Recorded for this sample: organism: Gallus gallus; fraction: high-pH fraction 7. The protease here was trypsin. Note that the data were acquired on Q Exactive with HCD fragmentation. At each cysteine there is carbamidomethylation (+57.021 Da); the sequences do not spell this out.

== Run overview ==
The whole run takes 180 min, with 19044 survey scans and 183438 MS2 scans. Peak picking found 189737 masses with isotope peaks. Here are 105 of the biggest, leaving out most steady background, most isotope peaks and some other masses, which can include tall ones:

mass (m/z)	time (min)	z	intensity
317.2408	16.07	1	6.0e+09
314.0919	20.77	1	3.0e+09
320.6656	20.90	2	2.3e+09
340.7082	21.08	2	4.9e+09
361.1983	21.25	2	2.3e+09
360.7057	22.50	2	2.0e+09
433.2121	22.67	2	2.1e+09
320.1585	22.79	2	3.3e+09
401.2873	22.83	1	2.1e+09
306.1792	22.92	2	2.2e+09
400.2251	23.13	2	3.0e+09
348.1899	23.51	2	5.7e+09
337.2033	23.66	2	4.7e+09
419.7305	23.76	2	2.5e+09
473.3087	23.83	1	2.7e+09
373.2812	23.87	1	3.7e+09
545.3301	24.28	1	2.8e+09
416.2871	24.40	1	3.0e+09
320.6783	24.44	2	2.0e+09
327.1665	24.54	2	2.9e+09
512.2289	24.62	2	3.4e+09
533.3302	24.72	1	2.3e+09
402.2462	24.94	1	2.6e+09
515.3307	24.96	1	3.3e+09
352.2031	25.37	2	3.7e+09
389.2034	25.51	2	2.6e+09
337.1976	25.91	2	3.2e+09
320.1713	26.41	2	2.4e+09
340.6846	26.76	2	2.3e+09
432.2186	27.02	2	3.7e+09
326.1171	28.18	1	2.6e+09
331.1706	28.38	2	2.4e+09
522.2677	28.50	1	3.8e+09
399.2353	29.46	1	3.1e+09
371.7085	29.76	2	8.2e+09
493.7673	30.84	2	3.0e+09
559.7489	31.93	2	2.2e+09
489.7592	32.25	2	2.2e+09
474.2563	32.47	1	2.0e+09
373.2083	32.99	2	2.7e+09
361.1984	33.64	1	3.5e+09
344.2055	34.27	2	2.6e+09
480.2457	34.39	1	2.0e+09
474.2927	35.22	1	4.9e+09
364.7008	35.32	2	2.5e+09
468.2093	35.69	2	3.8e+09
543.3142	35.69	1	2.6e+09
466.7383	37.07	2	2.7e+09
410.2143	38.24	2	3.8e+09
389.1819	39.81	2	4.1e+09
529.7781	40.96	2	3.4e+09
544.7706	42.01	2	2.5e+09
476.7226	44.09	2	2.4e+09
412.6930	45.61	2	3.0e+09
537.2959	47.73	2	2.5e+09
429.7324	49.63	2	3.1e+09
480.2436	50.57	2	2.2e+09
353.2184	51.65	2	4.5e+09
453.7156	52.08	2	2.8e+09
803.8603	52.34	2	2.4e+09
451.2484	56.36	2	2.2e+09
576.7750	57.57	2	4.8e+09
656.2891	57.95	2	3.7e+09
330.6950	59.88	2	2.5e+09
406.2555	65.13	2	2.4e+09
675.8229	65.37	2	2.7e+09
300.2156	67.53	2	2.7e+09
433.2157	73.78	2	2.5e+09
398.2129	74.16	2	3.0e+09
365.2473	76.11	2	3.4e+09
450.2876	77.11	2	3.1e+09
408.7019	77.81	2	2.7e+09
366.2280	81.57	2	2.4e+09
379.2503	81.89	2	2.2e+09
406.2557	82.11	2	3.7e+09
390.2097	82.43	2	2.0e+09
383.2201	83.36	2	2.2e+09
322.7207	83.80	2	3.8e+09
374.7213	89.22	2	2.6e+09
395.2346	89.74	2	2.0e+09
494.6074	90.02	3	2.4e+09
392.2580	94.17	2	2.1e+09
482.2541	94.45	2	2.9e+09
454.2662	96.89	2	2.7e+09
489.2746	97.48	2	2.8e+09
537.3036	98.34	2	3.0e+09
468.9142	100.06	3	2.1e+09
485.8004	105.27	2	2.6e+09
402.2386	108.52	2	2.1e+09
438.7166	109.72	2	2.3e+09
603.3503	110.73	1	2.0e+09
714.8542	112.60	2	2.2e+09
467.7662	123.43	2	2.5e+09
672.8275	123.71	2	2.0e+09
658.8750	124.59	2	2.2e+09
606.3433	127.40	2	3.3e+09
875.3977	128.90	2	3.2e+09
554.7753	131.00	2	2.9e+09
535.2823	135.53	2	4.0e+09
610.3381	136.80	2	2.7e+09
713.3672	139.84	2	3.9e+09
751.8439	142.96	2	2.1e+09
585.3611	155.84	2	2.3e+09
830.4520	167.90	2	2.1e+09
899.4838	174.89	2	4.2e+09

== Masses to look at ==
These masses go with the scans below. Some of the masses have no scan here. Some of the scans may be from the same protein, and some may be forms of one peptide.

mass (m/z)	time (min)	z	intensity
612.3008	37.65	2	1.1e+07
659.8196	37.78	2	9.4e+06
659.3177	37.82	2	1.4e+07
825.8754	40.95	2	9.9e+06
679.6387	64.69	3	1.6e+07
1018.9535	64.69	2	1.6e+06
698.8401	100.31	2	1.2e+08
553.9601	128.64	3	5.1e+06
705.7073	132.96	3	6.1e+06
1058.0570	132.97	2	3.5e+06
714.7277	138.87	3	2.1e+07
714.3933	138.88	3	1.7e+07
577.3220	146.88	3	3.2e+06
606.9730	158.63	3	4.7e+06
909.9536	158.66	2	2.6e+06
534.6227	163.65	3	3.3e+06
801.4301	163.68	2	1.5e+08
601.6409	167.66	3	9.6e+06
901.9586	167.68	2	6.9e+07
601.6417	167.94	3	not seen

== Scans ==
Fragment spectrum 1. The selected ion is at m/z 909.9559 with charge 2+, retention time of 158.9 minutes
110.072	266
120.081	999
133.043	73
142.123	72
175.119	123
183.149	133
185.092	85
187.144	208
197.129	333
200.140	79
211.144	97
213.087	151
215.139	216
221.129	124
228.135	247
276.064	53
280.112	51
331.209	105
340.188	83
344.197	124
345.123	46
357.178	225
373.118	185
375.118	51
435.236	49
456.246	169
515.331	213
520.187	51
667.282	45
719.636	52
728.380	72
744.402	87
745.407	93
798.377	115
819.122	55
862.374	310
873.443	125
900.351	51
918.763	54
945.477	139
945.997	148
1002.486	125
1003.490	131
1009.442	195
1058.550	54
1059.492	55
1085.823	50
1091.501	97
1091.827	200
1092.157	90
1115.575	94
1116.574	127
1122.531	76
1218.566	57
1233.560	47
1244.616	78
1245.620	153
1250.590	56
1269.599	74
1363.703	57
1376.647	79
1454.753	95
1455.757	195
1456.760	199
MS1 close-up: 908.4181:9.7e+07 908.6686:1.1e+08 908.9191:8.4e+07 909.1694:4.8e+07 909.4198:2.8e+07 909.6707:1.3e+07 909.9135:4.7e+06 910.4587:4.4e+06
Leading candidate: NLEVIQLFPENGNM[Oxidation]GK
ID confidence: 0.90
Source protein: Apoptosis-inducing factor 1, mitochondrial (AIFM1, A0A8V0YWM3)
Fragment matches: [(120.08, "immonium F"), (200.14, "a2+"), (228.14, "b2+"), (357.18, "b3+"), (456.25, "b4+"), (798.38, "y8-CH4SO+"), (862.37, "y8+"), (1009.44, "y9+"), (1122.53, "y10+"), (1233.56, "y11-NH3+"), (1250.59, "y11+")]

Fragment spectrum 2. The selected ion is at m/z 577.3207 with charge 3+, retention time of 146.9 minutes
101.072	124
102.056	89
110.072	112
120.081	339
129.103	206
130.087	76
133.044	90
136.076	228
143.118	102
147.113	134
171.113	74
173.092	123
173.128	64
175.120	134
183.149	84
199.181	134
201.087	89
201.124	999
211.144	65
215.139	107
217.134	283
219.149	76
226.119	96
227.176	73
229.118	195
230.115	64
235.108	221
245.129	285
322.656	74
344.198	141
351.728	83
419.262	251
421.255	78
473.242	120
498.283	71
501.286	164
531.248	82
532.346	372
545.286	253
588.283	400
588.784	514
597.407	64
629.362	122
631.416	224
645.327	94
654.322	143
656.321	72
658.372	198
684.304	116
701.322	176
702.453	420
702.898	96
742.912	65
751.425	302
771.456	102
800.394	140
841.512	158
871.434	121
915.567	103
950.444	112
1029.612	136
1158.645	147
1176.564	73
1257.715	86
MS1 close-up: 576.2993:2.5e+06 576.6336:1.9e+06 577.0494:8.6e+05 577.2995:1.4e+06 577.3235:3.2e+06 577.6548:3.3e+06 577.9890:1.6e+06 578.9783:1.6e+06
Leading candidate: DLPFVENGGVAVLSGKK
ID confidence: 0.99
Source protein: Apoptosis-inducing factor 1, mitochondrial (AIFM1, A0A8V0YWM3)
Fragment matches: [(102.06, "immonium E"), (120.08, "immonium F"), (129.10, "y1-H2O+"), (130.09, "y1-NH3+"), (143.12, "int(VA-CO)"), (147.11, "y1+"), (171.11, "int(VA)"), (183.15, "int(LP-CO)"), (201.12, "a2+"), (211.14, "int(LP)"), (217.13, "int(PF-CO)"), (229.12, "b2+"), (245.13, "int(PF)"), (344.20, "int(PFV)"), (351.73, "y7++"), (419.26, "y4+"), (421.26, "y9-NH3++"), (473.24, "b4+"), (501.29, "y15+++"), (532.35, "y5+"), (629.36, "y13++"), (631.42, "y6+"), (702.45, "y7+"), (702.90, "y14++"), (742.91, "y15-NH3++"), (751.43, "y15++"), (841.51, "y9-NH3+"), (915.57, "y10+"), (1029.61, "y11+"), (1158.65, "y12+"), (1257.72, "y13+")]

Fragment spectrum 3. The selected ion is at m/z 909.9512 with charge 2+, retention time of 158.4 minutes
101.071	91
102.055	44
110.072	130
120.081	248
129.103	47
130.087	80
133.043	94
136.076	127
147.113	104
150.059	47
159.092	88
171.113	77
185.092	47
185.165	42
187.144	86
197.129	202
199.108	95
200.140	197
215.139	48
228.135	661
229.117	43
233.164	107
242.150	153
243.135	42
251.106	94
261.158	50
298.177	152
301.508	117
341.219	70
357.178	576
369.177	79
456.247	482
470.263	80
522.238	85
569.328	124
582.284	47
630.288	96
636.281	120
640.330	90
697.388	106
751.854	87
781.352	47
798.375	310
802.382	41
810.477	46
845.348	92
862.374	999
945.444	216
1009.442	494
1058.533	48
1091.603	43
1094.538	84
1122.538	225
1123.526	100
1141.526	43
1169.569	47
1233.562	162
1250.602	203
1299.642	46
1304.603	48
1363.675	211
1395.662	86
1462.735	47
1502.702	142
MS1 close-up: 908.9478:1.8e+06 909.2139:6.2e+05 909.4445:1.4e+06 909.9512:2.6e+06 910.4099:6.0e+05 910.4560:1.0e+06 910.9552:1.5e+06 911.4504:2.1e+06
The same precursor as scan 1. The peaks in common include that scan's b2+, b3+, b4+, y8+, y9+, y10+ and y11+.
Leading candidate: NLEVIQLFPENGNM[Oxidation]GK
ID confidence: 0.90
Source protein: Apoptosis-inducing factor 1, mitochondrial (AIFM1, A0A8V0YWM3)
Fragment matches: [(101.07, "immonium Q"), (102.06, "immonium E"), (120.08, "immonium F"), (129.10, "y1-H2O+"), (130.09, "y1-NH3+"), (147.11, "y1+"), (200.14, "a2+"), (215.14, "int(LE-CO)"), (228.14, "b2+"), (229.12, "int(EV)"), (233.16, "int(LF-CO)"), (242.15, "int(IQ)"), (243.14, "int(LE)"), (261.16, "int(LF)"), (341.22, "int(VIQ)"), (357.18, "b3+"), (456.25, "b4+"), (470.26, "int(EVIQ)"), (522.24, "y5+"), (569.33, "b5+"), (636.28, "y6+"), (697.39, "b6+"), (798.38, "y8-CH4SO+"), (810.48, "b7+"), (845.35, "y8-NH3+"), (862.37, "y8+"), (945.44, "y9-CH4SO+"), (1009.44, "y9+"), (1058.53, "y10-CH4SO+"), (1122.54, "y10+"), (1233.56, "y11-NH3+"), (1250.60, "y11+"), (1363.68, "y12+"), (1462.74, "y13+")]

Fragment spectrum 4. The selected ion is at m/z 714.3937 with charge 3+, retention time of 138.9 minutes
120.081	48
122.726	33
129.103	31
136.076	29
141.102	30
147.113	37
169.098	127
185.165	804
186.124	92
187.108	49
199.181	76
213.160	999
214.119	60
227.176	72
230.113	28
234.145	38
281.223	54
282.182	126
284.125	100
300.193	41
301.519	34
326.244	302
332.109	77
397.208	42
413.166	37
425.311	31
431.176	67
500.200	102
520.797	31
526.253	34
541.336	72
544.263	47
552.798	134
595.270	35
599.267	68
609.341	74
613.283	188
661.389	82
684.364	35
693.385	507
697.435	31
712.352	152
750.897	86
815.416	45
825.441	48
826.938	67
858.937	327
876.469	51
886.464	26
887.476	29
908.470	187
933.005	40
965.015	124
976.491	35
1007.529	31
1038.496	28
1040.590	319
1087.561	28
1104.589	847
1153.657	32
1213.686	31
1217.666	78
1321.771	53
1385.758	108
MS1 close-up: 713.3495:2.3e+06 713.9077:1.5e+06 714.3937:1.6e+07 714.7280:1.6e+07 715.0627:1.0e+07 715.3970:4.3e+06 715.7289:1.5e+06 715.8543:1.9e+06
Leading candidate: VLIVSEDPALPYM[Oxidation]RPPLSK
ID confidence: 0.99
Source protein: Apoptosis-inducing factor 1, mitochondrial (AIFM1, A0A8V0YWM3)
Fragment matches: [(129.10, "y1-H2O+"), (136.08, "immonium Y"), (141.10, "int(PA-CO)"), (147.11, "y1+"), (169.10, "int(PA)"), (185.17, "a2+"), (187.11, "int(VS)"), (199.18, "int(LI-CO)"), (213.16, "b2+"), (227.18, "int(LI)"), (234.15, "y2+"), (282.18, "int(PAL)"), (284.13, "int(DPA)"), (300.19, "int(IVS)"), (326.24, "b3+"), (332.11, "int(SED)"), (397.21, "int(DPAL)"), (413.17, "int(EDPA)"), (425.31, "b4+"), (431.18, "int(VSED)"), (520.80, "y9-CH4SO++"), (541.34, "y5+"), (552.80, "y9++"), (609.34, "y10++"), (661.39, "y12-CH4SO++"), (693.39, "y12++"), (697.44, "y6+"), (750.90, "y13++"), (815.42, "y14++"), (826.94, "y15-CH4SO++"), (858.94, "y15++"), (876.47, "y16-CH4SO++"), (908.47, "y16++"), (965.02, "y17++"), (1007.53, "y8+"), (1040.59, "y9-CH4SO+"), (1087.56, "y9-NH3+"), (1104.59, "y9+"), (1217.67, "y10+"), (1321.77, "y12-CH4SO+"), (1385.76, "y12+")]

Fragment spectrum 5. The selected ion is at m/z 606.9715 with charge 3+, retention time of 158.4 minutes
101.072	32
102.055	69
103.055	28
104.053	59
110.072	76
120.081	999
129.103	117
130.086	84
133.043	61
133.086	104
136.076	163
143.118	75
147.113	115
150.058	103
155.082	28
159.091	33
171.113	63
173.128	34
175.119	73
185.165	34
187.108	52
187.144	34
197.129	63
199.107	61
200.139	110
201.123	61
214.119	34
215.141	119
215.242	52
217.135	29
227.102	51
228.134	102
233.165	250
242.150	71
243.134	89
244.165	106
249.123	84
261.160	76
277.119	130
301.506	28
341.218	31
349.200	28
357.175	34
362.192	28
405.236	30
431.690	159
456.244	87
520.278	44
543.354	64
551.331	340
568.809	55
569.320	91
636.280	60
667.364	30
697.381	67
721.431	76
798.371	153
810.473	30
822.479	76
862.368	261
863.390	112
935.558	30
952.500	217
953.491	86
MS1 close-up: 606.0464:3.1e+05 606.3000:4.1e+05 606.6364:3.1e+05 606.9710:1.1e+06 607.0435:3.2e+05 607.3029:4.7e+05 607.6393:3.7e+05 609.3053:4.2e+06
Same neutral mass as scan 1, at another charge and at about the same time. The peaks in common include that scan's b2+, b3+, b4+ and y8+.
Leading candidate: NLEVIQLFPENGNM[Oxidation]GK
ID confidence: 0.99
Source protein: Apoptosis-inducing factor 1, mitochondrial (AIFM1, A0A8V0YWM3)
Fragment matches: [(101.07, "immonium Q"), (102.06, "immonium E"), (104.05, "immonium M"), (120.08, "immonium F"), (129.10, "y1-H2O+"), (130.09, "y1-NH3+"), (147.11, "y1+"), (187.11, "y2-NH3+"), (200.14, "a2+"), (228.13, "b2+"), (341.22, "int(VIQ)"), (357.18, "b3+"), (431.69, "y8++"), (456.24, "b4+"), (569.32, "b5+"), (636.28, "y6+"), (697.38, "b6+"), (798.37, "y8-CH4SO+"), (810.47, "b7+"), (862.37, "y8+")]

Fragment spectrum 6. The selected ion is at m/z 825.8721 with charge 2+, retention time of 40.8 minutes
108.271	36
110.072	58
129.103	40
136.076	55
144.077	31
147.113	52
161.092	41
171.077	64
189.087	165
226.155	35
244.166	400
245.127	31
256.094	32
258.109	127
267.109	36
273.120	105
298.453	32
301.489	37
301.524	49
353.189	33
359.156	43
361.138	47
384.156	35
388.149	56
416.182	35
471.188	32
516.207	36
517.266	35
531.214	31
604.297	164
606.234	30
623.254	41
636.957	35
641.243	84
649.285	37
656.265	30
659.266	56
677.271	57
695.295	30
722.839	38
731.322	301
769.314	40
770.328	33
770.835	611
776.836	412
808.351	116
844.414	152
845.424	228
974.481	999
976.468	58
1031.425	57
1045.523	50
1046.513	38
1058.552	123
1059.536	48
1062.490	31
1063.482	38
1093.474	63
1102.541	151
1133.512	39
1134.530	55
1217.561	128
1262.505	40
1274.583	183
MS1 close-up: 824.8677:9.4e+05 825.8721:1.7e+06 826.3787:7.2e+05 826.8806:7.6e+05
Leading candidate: TSSTGDGAPSSVSASDPK
ID confidence: 0.90
Source protein: Proline rich coiled-coil 2B (PRRC2B, A0A8V1AFE0)
Fragment matches: [(129.10, "y1-H2O+"), (147.11, "y1+"), (161.09, "a2+"), (171.08, "b2-H2O+"), (189.09, "b2+"), (226.16, "y2-H2O+"), (244.17, "y2+"), (258.11, "b3-H2O+"), (359.16, "b4-H2O+"), (361.14, "int(STGD)"), (416.18, "b5-H2O+"), (517.27, "y5+"), (531.21, "b6-H2O+"), (604.30, "y6+"), (606.23, "b7+"), (649.29, "a8+"), (659.27, "b8-H2O+"), (677.27, "b8+"), (722.84, "y16-H2O++"), (974.48, "y10+"), (1045.52, "y11+"), (1102.54, "y12+"), (1217.56, "y13+"), (1274.58, "y14+")]

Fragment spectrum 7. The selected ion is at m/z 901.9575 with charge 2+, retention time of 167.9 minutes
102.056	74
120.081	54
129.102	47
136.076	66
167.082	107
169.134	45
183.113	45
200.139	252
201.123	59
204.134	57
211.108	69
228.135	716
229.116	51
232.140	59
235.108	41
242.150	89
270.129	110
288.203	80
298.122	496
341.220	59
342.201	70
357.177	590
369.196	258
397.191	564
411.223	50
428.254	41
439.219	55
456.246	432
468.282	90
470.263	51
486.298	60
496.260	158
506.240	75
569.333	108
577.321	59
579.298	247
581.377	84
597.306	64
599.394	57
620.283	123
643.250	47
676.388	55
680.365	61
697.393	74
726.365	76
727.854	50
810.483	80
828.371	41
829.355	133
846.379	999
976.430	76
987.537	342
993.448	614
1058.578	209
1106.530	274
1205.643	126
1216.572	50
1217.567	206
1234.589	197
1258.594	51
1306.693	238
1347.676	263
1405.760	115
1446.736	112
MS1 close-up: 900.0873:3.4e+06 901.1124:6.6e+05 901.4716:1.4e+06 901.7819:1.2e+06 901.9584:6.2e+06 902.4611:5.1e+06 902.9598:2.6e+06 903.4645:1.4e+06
Relative to scan 3, the neutral mass is about 15.99 Da lighter. Shared peaks include scan 3's b2+, b3+, b4+, b5+ and b6+. Moved by the same mass: scan 3's y5+ to 506.24, y6+ to 620.28, y8+ to 846.38, y9+ to 993.45, y10+ to 1106.53.
Leading candidate: NLEVIQLFPENGNMGK
ID confidence: 0.99
Source protein: Apoptosis-inducing factor 1, mitochondrial (AIFM1, A0A8V0YWM3)
Fragment matches: [(102.06, "immonium E"), (120.08, "immonium F"), (129.10, "y1-H2O+"), (200.14, "a2+"), (201.12, "int(EV-CO)"), (204.13, "y2+"), (211.11, "b2-NH3+"), (228.14, "b2+"), (229.12, "int(EV)"), (242.15, "int(IQ)"), (341.22, "int(VIQ)"), (342.20, "int(LEV)"), (357.18, "b3+"), (428.25, "a4+"), (439.22, "b4-NH3+"), (456.25, "b4+"), (470.26, "int(EVIQ)"), (506.24, "y5+"), (569.33, "b5+"), (620.28, "y6+"), (643.25, "int(PENGNM)"), (680.37, "b6-NH3+"), (697.39, "b6+"), (828.37, "y8-H2O+"), (829.36, "y8-NH3+"), (846.38, "y8+"), (976.43, "y9-NH3+"), (993.45, "y9+"), (1106.53, "y10+"), (1216.57, "y11-H2O+"), (1217.57, "y11-NH3+"), (1234.59, "y11+"), (1347.68, "y12+"), (1446.74, "y13+")]

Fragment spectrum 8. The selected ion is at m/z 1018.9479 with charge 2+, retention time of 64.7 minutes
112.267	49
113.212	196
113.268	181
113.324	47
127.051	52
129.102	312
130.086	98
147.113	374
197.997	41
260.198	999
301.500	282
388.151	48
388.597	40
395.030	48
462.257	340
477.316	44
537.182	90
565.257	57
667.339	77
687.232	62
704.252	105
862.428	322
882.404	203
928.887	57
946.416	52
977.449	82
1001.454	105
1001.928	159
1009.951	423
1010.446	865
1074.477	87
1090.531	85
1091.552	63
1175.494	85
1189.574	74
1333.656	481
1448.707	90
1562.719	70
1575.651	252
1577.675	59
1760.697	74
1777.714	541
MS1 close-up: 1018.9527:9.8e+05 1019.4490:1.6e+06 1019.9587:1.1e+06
Leading candidate: GSENSNDGSVLDREDSDLK
ID confidence: 0.90
Source protein: Proline rich coiled-coil 2B (PRRC2B, A0A8V1AFE0)
Fragment matches: [(127.05, "b2-H2O+"), (129.10, "y1-H2O+"), (130.09, "y1-NH3+"), (147.11, "y1+"), (260.20, "y2+"), (388.15, "b4+"), (462.26, "y4+"), (667.34, "y12++"), (687.23, "b7-NH3+"), (704.25, "b7+"), (862.43, "y7+"), (882.40, "y16++"), (977.45, "y8+"), (1009.95, "parent-H2O++"), (1010.45, "parent-NH3++"), (1090.53, "y9+"), (1175.49, "b12+"), (1333.66, "y12+"), (1448.71, "y13+"), (1562.72, "y14+"), (1575.65, "b15+"), (1760.70, "b17-NH3+"), (1777.71, "b17+")]

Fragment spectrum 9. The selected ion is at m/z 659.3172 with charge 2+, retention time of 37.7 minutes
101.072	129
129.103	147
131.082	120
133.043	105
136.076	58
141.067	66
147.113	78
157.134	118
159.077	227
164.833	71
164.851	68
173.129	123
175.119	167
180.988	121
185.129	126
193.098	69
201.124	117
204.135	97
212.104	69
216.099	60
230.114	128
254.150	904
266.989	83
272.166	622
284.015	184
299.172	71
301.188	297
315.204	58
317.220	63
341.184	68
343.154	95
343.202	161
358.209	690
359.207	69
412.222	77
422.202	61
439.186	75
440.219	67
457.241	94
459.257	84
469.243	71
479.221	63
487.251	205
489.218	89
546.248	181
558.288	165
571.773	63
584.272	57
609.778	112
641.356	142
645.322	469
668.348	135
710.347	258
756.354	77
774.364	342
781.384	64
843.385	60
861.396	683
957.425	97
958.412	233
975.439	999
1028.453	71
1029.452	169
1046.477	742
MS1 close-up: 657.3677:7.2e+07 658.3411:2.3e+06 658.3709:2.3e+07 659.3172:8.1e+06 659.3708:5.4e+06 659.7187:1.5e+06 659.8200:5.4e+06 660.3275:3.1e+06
Leading candidate: ASLANSESAEGPGK
ID confidence: 0.99
Source protein: Proline rich coiled-coil 2B (PRRC2B, A0A8V1AFE0)
Fragment matches: [(129.10, "y1-H2O+"), (131.08, "a2+"), (141.07, "b2-H2O+"), (147.11, "y1+"), (157.13, "int(LA-CO)"), (159.08, "b2+"), (173.13, "int(SL-CO)"), (185.13, "int(LA)"), (201.12, "int(SL)"), (204.14, "y2+"), (212.10, "int(GPG)"), (254.15, "b3-H2O+"), (299.17, "int(LAN)"), (301.19, "y3+"), (315.20, "a4+"), (341.18, "y4-NH3+"), (343.20, "b4+"), (358.21, "y4+"), (440.22, "b5-NH3+"), (457.24, "b5+"), (469.24, "y5-H2O+"), (479.22, "y10-H2O++"), (487.25, "y5+"), (558.29, "y6+"), (571.77, "y12-NH3++"), (645.32, "y7+"), (756.35, "y8-H2O+"), (774.36, "y8+"), (843.39, "y9-H2O+"), (861.40, "y9+"), (957.43, "y10-H2O+"), (958.41, "y10-NH3+"), (975.44, "y10+"), (1029.45, "y11-NH3+"), (1046.48, "y11+")]

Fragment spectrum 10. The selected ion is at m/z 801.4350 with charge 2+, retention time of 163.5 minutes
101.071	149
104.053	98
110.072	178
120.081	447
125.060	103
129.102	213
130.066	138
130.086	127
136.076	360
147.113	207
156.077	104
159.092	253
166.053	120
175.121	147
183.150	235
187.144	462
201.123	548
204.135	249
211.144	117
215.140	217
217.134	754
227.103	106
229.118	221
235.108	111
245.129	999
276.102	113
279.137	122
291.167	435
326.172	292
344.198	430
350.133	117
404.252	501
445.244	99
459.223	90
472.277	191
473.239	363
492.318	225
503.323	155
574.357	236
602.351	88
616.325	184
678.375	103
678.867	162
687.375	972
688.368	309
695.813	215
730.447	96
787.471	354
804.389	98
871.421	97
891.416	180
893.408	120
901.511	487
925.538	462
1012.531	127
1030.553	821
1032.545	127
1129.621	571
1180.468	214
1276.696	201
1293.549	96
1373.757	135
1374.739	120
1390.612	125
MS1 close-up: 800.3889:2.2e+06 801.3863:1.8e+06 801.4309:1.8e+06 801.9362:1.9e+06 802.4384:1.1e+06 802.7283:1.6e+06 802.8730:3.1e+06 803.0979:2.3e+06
Compared with scan 2, the neutral mass is about 128.08 Da lighter. Shared peaks include scan 2's b2+, b4+ and y1+. Moved by the same mass: that scan's y5+ to 404.25 (y4+ here), y6+ to 503.32 (y5+ here), y7+ to 574.36 (y6+ here), y10+ to 787.47 (y9+ here), y11+ to 901.51 (y10+ here).
Leading candidate: DLPFVENGGVAVLSGK
ID confidence: 0.90
Source protein: Apoptosis-inducing factor 1, mitochondrial (AIFM1, A0A8V0YWM3)
Fragment matches: [(120.08, "immonium F"), (129.10, "y1-H2O+"), (130.09, "y1-NH3+"), (147.11, "y1+"), (183.15, "int(LP-CO)"), (201.12, "a2+"), (204.14, "y2+"), (211.14, "int(LP)"), (217.13, "int(PF-CO)"), (229.12, "b2+"), (245.13, "int(PF)"), (291.17, "y3+"), (326.17, "b3+"), (344.20, "int(PFV)"), (404.25, "y4+"), (445.24, "a4+"), (473.24, "b4+"), (503.32, "y5+"), (574.36, "y6+"), (678.38, "y14-H2O++"), (678.87, "y14-NH3++"), (687.38, "y14++"), (730.45, "y8+"), (787.47, "y9+"), (901.51, "y10+"), (1030.55, "y11+"), (1129.62, "y12+"), (1276.70, "y13+")]

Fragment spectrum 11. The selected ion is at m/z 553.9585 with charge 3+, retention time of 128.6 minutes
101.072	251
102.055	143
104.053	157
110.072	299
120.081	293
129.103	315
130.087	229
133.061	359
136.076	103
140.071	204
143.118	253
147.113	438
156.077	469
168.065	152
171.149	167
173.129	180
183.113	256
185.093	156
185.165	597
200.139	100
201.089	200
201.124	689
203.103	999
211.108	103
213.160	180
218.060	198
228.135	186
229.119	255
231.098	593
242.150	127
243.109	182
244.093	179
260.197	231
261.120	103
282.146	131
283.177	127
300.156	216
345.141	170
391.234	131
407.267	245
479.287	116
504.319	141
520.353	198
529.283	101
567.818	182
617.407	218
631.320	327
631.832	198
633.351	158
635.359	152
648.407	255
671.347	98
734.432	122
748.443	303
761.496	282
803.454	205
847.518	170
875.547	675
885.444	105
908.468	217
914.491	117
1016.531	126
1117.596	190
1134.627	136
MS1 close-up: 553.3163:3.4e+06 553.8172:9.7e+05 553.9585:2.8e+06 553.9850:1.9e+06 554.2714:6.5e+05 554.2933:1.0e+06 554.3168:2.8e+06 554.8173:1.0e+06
Leading candidate: no peptide assigned

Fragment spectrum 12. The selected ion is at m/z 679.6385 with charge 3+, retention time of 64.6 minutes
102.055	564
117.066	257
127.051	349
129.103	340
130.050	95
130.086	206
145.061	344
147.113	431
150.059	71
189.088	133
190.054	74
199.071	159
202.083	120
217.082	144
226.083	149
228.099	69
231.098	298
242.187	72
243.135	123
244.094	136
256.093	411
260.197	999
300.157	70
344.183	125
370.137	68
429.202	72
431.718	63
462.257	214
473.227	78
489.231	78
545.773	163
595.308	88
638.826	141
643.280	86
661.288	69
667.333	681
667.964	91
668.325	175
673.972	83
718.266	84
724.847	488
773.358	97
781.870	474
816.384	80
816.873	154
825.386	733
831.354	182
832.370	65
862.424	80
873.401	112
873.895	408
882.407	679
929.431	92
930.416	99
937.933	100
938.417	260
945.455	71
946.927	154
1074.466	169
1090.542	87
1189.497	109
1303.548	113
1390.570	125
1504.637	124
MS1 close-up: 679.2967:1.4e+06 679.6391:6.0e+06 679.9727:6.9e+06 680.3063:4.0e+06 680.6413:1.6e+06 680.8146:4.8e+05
The same neutral mass as scan 8, at another charge and at about the same time. Shared peaks include that scan's y1+, y2+, y4+, y7+, y9+, y12++ and y16++.
Leading candidate: GSENSNDGSVLDREDSDLK
ID confidence: 0.99
Source protein: Proline rich coiled-coil 2B (PRRC2B, A0A8V1AFE0)
Fragment matches: [(102.06, "immonium E"), (117.07, "a2+"), (127.05, "b2-H2O+"), (129.10, "y1-H2O+"), (130.09, "y1-NH3+"), (145.06, "b2+"), (147.11, "y1+"), (189.09, "int(SE-CO)"), (199.07, "int(SE-H2O)"), (202.08, "int(NS)"), (217.08, "int(SE)"), (226.08, "int(EN-H2O)"), (242.19, "y2-H2O+"), (244.09, "int(EN)"), (256.09, "b3-H2O+"), (260.20, "y2+"), (370.14, "b4-H2O+"), (431.72, "y7++"), (462.26, "y4+"), (489.23, "y8++"), (545.77, "y9++"), (595.31, "y10++"), (638.83, "y11++"), (667.33, "y12++"), (724.85, "y13++"), (773.36, "y14-NH3++"), (781.87, "y14++"), (816.38, "y15-H2O++"), (816.87, "y15-NH3++"), (825.39, "y15++"), (862.42, "y7+"), (873.40, "y16-H2O++"), (873.90, "y16-NH3++"), (882.41, "y16++"), (938.42, "y17-NH3++"), (946.93, "y17++"), (1090.54, "y9+")]

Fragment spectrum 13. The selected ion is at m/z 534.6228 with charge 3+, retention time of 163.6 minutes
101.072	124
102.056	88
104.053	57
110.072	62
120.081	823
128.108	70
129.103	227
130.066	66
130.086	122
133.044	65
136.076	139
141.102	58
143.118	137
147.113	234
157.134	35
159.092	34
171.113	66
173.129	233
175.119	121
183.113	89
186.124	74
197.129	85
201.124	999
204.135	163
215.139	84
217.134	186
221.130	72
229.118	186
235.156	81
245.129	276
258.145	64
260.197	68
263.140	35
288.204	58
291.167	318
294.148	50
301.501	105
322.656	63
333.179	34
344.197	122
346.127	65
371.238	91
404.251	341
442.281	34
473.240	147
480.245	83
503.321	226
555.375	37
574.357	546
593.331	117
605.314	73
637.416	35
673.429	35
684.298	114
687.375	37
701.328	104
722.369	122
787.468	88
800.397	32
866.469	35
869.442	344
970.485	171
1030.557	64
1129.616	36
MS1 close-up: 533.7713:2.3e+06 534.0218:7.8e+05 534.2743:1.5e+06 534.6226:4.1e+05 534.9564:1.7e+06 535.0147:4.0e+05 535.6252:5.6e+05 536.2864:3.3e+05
Same neutral mass as scan 10, at another charge and at about the same time. The peaks in common include scan 10's y3+, y4+, y5+, y6+, y9+, y11+, y12+ and y14++.
Leading candidate: DLPFVENGGVAVLSGK
ID confidence: 0.99
Source protein: Apoptosis-inducing factor 1, mitochondrial (AIFM1, A0A8V0YWM3)
Fragment matches: [(102.06, "immonium E"), (120.08, "immonium F"), (129.10, "y1-H2O+"), (130.09, "y1-NH3+"), (143.12, "int(VA-CO)"), (147.11, "y1+"), (171.11, "int(VA)"), (186.12, "y2-H2O+"), (201.12, "a2+"), (204.14, "y2+"), (217.13, "int(PF-CO)"), (229.12, "b2+"), (245.13, "int(PF)"), (258.15, "int(LSG)"), (291.17, "y3+"), (344.20, "int(PFV)"), (404.25, "y4+"), (473.24, "b4+"), (503.32, "y5+"), (574.36, "y6+"), (673.43, "y7+"), (687.38, "y14++"), (787.47, "y9+"), (1030.56, "y11+"), (1129.62, "y12+")]
Probably mixed in: VTFELFADK, 2+, precursor 535.28. Ions: y3+ 333.18, y4+ 480.25, y5+ 593.33, y6+ 722.37, y7+ 869.44, y8+ 970.49

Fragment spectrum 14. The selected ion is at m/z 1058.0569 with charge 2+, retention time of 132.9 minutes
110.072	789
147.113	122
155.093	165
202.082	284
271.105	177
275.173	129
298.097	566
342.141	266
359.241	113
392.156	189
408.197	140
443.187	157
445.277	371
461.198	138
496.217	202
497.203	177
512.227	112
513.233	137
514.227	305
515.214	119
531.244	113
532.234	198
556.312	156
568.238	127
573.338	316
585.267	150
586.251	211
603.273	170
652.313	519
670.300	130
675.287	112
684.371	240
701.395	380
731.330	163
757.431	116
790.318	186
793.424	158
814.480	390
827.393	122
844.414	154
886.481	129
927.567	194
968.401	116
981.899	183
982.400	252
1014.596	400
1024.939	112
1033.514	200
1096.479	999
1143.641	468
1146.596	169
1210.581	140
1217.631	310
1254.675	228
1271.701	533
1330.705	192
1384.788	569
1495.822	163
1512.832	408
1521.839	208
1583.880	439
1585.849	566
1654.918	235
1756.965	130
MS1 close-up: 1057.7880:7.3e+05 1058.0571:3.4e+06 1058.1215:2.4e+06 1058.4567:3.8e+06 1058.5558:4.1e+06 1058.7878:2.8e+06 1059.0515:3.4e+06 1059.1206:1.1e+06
Leading candidate: NSSATAAQLQESLLQQGLQK
ID confidence: 0.99
Source protein: Proline rich coiled-coil 2B (PRRC2B, A0A8V1AFE0)
Fragment matches: [(147.11, "y1+"), (202.08, "b2+"), (271.11, "b3-H2O+"), (275.17, "y2+"), (342.14, "b4-H2O+"), (443.19, "b5-H2O+"), (445.28, "y4+"), (461.20, "b5+"), (514.23, "b6-H2O+"), (515.21, "b6-NH3+"), (532.23, "b6+"), (556.31, "y5-NH3+"), (573.34, "y5+"), (585.27, "b7-H2O+"), (586.25, "b7-NH3+"), (603.27, "b7+"), (684.37, "y6-NH3+"), (701.40, "y6+"), (731.33, "b8+"), (814.48, "y7+"), (827.39, "b9-NH3+"), (844.41, "b9+"), (927.57, "y8+"), (1014.60, "y9+"), (1143.64, "y10+"), (1254.68, "y11-NH3+"), (1271.70, "y11+"), (1384.79, "y12+"), (1495.82, "y13-NH3+"), (1512.83, "y13+"), (1583.88, "y14+"), (1654.92, "y15+")]
Probably mixed in: HCTLYDGQSCSLSGVCHIPMSEPFCTK, 3+, precursor 1057.79. Ions: b2+ 298.10, b4+ 512.23, y5+ 652.31, b6+ 790.32, y9+ 1096.48

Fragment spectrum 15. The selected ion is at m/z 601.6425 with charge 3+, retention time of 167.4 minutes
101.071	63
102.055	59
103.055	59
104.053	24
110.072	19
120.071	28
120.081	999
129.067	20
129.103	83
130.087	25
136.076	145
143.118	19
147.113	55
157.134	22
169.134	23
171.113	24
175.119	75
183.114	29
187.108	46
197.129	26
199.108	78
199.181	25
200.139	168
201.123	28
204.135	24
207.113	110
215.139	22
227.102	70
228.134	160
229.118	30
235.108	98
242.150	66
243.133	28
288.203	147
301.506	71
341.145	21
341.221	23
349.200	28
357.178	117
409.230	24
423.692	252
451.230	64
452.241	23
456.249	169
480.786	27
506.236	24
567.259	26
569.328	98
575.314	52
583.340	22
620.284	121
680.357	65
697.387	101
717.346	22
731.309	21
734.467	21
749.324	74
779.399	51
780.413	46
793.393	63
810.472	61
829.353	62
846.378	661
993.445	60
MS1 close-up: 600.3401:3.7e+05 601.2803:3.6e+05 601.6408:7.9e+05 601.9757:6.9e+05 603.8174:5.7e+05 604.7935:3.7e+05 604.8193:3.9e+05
Same neutral mass as scan 7, at another charge and at about the same time. The peaks in common include that scan's b4+, b5+, b6+, y2+, y5+, y6+, y8+ and y9+.
Leading candidate: NLEVIQLFPENGNMGK
ID confidence: 0.99
Source protein: Apoptosis-inducing factor 1, mitochondrial (AIFM1, A0A8V0YWM3)
Fragment matches: [(101.07, "immonium Q"), (102.06, "immonium E"), (104.05, "immonium M"), (120.08, "immonium F"), (129.10, "y1-H2O+"), (130.09, "y1-NH3+"), (147.11, "y1+"), (187.11, "y2-NH3+"), (199.11, "int(PE-CO)"), (200.14, "a2+"), (201.12, "int(EV-CO)"), (204.14, "y2+"), (215.14, "int(LE-CO)"), (227.10, "int(PE)"), (228.13, "b2+"), (229.12, "int(EV)"), (242.15, "int(IQ)"), (243.13, "int(LE)"), (341.15, "int(PEN)"), (341.22, "int(VIQ)"), (357.18, "b3+"), (423.69, "y8++"), (456.25, "b4+"), (506.24, "y5+"), (569.33, "b5+"), (620.28, "y6+"), (680.36, "b6-NH3+"), (697.39, "b6+"), (731.31, "y7-H2O+"), (749.32, "y7+"), (810.47, "b7+"), (829.35, "y8-NH3+"), (846.38, "y8+"), (993.45, "y9+")]

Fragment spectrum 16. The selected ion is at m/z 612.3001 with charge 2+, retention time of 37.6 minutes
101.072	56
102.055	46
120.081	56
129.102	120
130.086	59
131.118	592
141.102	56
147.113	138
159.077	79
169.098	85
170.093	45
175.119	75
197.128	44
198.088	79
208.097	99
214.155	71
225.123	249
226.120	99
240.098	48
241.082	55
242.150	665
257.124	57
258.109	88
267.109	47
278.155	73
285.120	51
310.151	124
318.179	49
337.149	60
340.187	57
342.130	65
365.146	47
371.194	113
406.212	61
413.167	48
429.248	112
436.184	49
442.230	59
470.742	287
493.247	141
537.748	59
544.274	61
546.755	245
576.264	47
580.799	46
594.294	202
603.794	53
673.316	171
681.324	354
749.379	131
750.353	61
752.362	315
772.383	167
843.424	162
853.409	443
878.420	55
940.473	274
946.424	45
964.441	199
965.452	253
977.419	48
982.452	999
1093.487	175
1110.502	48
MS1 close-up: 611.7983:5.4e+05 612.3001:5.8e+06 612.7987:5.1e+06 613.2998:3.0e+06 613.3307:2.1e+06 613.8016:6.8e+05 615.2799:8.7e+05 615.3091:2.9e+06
Leading candidate: LQETASTSQMK
ID confidence: 0.99
Source protein: Proline rich coiled-coil 2B (PRRC2B, A0A8V1AFE0)
Fragment matches: [(101.07, "immonium Q"), (102.06, "immonium E"), (129.10, "y1-H2O+"), (130.09, "y1-NH3+"), (147.11, "y1+"), (159.08, "int(AS)"), (214.16, "a2+"), (225.12, "b2-NH3+"), (240.10, "int(QE-H2O)"), (242.15, "b2+"), (258.11, "int(QE)"), (278.16, "y2+"), (371.19, "b3+"), (406.21, "y3+"), (493.25, "y4+"), (546.76, "y10-H2O++"), (594.29, "y5+"), (603.79, "parent-NH3++"), (681.32, "y6+"), (752.36, "y7+"), (853.41, "y8+"), (964.44, "y9-H2O+"), (982.45, "y9+"), (1093.49, "y10-NH3+"), (1110.50, "y10+")]

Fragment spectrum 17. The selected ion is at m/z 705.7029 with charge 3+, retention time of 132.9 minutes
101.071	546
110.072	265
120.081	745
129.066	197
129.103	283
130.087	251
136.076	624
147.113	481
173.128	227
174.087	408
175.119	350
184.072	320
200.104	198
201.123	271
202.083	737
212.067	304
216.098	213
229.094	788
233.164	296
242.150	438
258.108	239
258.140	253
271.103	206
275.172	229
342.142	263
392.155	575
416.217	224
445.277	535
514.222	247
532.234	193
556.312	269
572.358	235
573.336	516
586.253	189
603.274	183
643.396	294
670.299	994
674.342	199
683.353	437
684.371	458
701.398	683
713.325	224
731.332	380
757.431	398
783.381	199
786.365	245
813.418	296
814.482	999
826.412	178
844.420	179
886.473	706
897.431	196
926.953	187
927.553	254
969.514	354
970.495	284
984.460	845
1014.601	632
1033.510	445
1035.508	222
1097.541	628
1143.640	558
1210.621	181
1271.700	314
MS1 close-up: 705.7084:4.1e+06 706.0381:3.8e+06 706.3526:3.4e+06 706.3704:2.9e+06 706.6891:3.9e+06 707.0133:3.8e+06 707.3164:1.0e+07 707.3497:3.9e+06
The same neutral mass as scan 14, in a different charge state and at about the same time. The peaks in common include scan 14's y2+, y4+, y5+, y6+, y7+, y9+, y10+ and y11+.
Leading candidate: NSSATAAQLQESLLQQGLQK
ID confidence: 0.99
Source protein: Proline rich coiled-coil 2B (PRRC2B, A0A8V1AFE0)
Fragment matches: [(101.07, "immonium Q"), (129.10, "y1-H2O+"), (130.09, "y1-NH3+"), (147.11, "y1+"), (173.13, "int(SL-CO)"), (174.09, "a2+"), (184.07, "b2-H2O+"), (200.10, "int(AQ)"), (201.12, "int(SL)"), (202.08, "b2+"), (242.15, "int(QL)"), (258.11, "int(QE)"), (271.10, "b3-H2O+"), (275.17, "y2+"), (342.14, "b4-H2O+"), (445.28, "y4+"), (514.22, "b6-H2O+"), (532.23, "b6+"), (556.31, "y5-NH3+"), (573.34, "y5+"), (586.25, "b7-NH3+"), (603.27, "b7+"), (684.37, "y6-NH3+"), (701.40, "y6+"), (713.33, "b8-H2O+"), (731.33, "b8+"), (814.48, "y7+"), (826.41, "b9-H2O+"), (844.42, "b9+"), (1014.60, "y9+"), (1143.64, "y10+"), (1271.70, "y11+")]

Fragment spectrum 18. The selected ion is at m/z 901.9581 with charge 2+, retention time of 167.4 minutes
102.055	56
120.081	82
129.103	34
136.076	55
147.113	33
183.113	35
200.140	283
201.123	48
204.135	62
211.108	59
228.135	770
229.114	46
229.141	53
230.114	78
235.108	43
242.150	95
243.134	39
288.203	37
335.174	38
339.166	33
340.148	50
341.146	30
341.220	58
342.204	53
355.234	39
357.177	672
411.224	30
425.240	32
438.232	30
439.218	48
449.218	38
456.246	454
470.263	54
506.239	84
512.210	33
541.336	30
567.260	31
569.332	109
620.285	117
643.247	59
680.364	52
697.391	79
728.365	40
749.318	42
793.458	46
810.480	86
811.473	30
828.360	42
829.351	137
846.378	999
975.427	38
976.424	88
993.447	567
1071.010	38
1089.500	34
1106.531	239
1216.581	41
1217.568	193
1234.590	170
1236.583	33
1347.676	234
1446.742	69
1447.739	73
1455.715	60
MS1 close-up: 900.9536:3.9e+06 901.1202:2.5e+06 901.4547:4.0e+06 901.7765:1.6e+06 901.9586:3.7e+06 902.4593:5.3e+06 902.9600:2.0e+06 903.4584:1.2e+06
The same precursor as scan 7. Shared peaks include that scan's y5+, y6+, y8+, y9+, y10+, y11+, y12+ and y13+.
Leading candidate: NLEVIQLFPENGNMGK
ID confidence: 0.99
Source protein: Apoptosis-inducing factor 1, mitochondrial (AIFM1, A0A8V0YWM3)
Fragment matches: [(102.06, "immonium E"), (120.08, "immonium F"), (129.10, "y1-H2O+"), (147.11, "y1+"), (200.14, "a2+"), (204.14, "y2+"), (211.11, "b2-NH3+"), (228.14, "b2+"), (242.15, "int(IQ)"), (243.13, "int(LE)"), (335.17, "y3+"), (339.17, "b3-H2O+"), (340.15, "b3-NH3+"), (341.15, "int(PEN)"), (341.22, "int(VIQ)"), (342.20, "int(LEV)"), (355.23, "int(IQL)"), (357.18, "b3+"), (438.23, "b4-H2O+"), (439.22, "b4-NH3+"), (449.22, "y4+"), (456.25, "b4+"), (470.26, "int(EVIQ)"), (506.24, "y5+"), (512.21, "int(PENGN)"), (541.34, "a5+"), (569.33, "b5+"), (620.29, "y6+"), (643.25, "int(PENGNM)"), (680.36, "b6-NH3+"), (697.39, "b6+"), (749.32, "y7+"), (810.48, "b7+"), (828.36, "y8-H2O+"), (829.35, "y8-NH3+"), (846.38, "y8+"), (976.42, "y9-NH3+"), (993.45, "y9+"), (1089.50, "y10-NH3+"), (1106.53, "y10+"), (1216.58, "y11-H2O+"), (1217.57, "y11-NH3+"), (1234.59, "y11+"), (1347.68, "y12+"), (1446.74, "y13+"), (1447.74, "y13+ iso1")]

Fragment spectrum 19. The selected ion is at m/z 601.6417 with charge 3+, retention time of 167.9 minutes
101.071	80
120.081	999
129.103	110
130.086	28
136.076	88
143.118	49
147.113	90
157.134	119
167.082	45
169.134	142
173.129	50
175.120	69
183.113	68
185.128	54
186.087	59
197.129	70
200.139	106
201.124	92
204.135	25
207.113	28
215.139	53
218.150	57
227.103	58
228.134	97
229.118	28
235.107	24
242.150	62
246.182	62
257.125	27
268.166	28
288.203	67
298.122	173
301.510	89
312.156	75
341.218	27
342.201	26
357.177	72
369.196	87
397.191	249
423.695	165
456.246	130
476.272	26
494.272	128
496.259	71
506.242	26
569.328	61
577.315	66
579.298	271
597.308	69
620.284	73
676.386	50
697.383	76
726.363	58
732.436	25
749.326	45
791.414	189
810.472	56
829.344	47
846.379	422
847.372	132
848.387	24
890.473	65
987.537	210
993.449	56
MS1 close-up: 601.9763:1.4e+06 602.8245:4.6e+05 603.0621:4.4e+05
Same neutral mass as scan 18, at another charge. Recurring here: scan 18's b7+, y1+, y2+, y5+, y6+, y7+, y8+ and y9+.
Leading candidate: NLEVIQLFPENGNMGK
ID confidence: 0.99
Source protein: Apoptosis-inducing factor 1, mitochondrial (AIFM1, A0A8V0YWM3)
Fragment matches: [(101.07, "immonium Q"), (120.08, "immonium F"), (129.10, "y1-H2O+"), (130.09, "y1-NH3+"), (147.11, "y1+"), (200.14, "a2+"), (201.12, "int(EV-CO)"), (204.14, "y2+"), (227.10, "int(PE)"), (228.13, "b2+"), (229.12, "int(EV)"), (242.15, "int(IQ)"), (341.22, "int(VIQ)"), (342.20, "int(LEV)"), (357.18, "b3+"), (423.70, "y8++"), (456.25, "b4+"), (506.24, "y5+"), (569.33, "b5+"), (620.28, "y6+"), (697.38, "b6+"), (749.33, "y7+"), (810.47, "b7+"), (829.34, "y8-NH3+"), (846.38, "y8+"), (993.45, "y9+")]

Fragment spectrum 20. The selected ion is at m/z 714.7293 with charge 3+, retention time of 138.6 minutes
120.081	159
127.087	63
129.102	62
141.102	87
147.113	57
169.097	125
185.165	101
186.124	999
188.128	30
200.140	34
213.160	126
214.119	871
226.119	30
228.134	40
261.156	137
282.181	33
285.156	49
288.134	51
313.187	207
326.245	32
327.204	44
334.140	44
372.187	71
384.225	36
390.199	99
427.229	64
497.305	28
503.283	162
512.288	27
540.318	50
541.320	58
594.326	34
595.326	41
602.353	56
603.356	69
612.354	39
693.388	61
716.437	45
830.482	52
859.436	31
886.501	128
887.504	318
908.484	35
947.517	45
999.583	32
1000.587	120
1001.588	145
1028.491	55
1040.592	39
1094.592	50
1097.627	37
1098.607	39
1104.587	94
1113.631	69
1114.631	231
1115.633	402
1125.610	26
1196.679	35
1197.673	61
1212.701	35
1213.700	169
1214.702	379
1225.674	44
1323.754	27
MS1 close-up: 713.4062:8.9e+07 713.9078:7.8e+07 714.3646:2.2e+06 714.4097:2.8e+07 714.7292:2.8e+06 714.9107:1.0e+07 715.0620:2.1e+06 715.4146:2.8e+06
Leading candidate: VLIVSEDPALPYM[Oxidation]RPPLSK picked at isotope +1
ID confidence: 0.35
Lower-ranked matches: another sequence or form (0.65)
Source protein: Apoptosis-inducing factor 1, mitochondrial (AIFM1, A0A8V0YWM3), if the peptide is right
Fragment matches: [(129.10, "y1-H2O+"), (147.11, "y1+"), (185.17, "a2+"), (213.16, "b2+"), (326.25, "b3+"), (693.39, "y12++"), (908.48, "y16++"), (1040.59, "y9-CH4SO+"), (1104.59, "y9+")]

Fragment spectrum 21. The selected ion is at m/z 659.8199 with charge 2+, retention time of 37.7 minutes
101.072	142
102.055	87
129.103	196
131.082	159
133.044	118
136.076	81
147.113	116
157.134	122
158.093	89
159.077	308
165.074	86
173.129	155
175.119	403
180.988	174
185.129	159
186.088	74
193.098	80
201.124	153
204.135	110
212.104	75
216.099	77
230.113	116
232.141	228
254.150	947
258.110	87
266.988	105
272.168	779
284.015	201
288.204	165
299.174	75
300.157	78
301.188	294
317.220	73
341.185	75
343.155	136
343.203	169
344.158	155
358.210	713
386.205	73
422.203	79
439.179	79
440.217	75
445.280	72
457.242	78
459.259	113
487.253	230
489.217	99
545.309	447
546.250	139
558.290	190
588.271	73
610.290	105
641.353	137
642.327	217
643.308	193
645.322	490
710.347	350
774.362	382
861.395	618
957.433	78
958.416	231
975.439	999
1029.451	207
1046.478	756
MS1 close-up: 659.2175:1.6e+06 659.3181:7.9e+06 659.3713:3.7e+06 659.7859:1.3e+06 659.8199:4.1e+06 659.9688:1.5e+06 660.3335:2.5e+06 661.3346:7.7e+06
Leading candidate: ASLANSESAEGPGK picked at isotope +1
ID confidence: 0.99
Source protein: Proline rich coiled-coil 2B (PRRC2B, A0A8V1AFE0)
Fragment matches: [(102.06, "immonium E"), (129.10, "y1-H2O+"), (131.08, "a2+"), (147.11, "y1+"), (157.13, "int(LA-CO)"), (158.09, "int(AN-CO)"), (159.08, "b2+"), (173.13, "int(SL-CO)"), (185.13, "int(LA)"), (186.09, "int(AN)"), (201.12, "int(SL)"), (204.14, "y2+"), (212.10, "int(GPG)"), (254.15, "b3-H2O+"), (258.11, "int(AEG)"), (299.17, "int(LAN)"), (301.19, "y3+"), (341.19, "y4-NH3+"), (343.20, "b4+"), (358.21, "y4+"), (386.21, "int(SLAN)"), (440.22, "b5-NH3+"), (457.24, "b5+"), (487.25, "y5+"), (558.29, "y6+"), (645.32, "y7+"), (774.36, "y8+"), (861.40, "y9+"), (957.43, "y10-H2O+"), (958.42, "y10-NH3+"), (975.44, "y10+"), (1029.45, "y11-NH3+"), (1046.48, "y11+")]

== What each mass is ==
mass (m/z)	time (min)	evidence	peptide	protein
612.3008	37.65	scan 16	LQETASTSQMK	PRRC2B
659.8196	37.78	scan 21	ASLANSESAEGPGK picked at isotope +1	PRRC2B
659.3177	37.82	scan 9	ASLANSESAEGPGK	PRRC2B
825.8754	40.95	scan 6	TSSTGDGAPSSVSASDPK	PRRC2B
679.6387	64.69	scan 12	GSENSNDGSVLDREDSDLK	PRRC2B
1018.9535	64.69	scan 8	GSENSNDGSVLDREDSDLK	PRRC2B
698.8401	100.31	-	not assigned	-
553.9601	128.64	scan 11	not assigned	-
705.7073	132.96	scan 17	NSSATAAQLQESLLQQGLQK	PRRC2B
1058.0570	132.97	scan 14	NSSATAAQLQESLLQQGLQK	PRRC2B
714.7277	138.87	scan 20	VLIVSEDPALPYM[Oxidation]RPPLSK picked at isotope +1 (only a guess)	AIFM1, if the peptide is right
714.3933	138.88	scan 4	VLIVSEDPALPYM[Oxidation]RPPLSK	AIFM1
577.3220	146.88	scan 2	DLPFVENGGVAVLSGKK	AIFM1
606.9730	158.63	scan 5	NLEVIQLFPENGNM[Oxidation]GK	AIFM1
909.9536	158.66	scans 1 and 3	NLEVIQLFPENGNM[Oxidation]GK	AIFM1
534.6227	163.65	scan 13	DLPFVENGGVAVLSGK	AIFM1
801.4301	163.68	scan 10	DLPFVENGGVAVLSGK	AIFM1
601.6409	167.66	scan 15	NLEVIQLFPENGNMGK	AIFM1
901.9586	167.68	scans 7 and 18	NLEVIQLFPENGNMGK	AIFM1
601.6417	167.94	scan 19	NLEVIQLFPENGNMGK	AIFM1

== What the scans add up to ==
- Scans 1, 2, 3, 4, 5, 7, 10, 13, 15, 18 and 19: 4 peptides of Apoptosis-inducing factor 1, mitochondrial (AIFM1, A0A8V0YWM3). These scans cover residues 137-155, 194-210 and 342-357 of its 628 residues. Scan 20 may belong here too.
- Scans 6, 8, 9, 12, 14, 16, 17 and 21: 5 peptides of Proline rich coiled-coil 2B (PRRC2B, A0A8V1AFE0). These scans cover residues 98-117, 234-251, 1144-1162, 1487-1500 and 2211-2221 of its 2240 residues.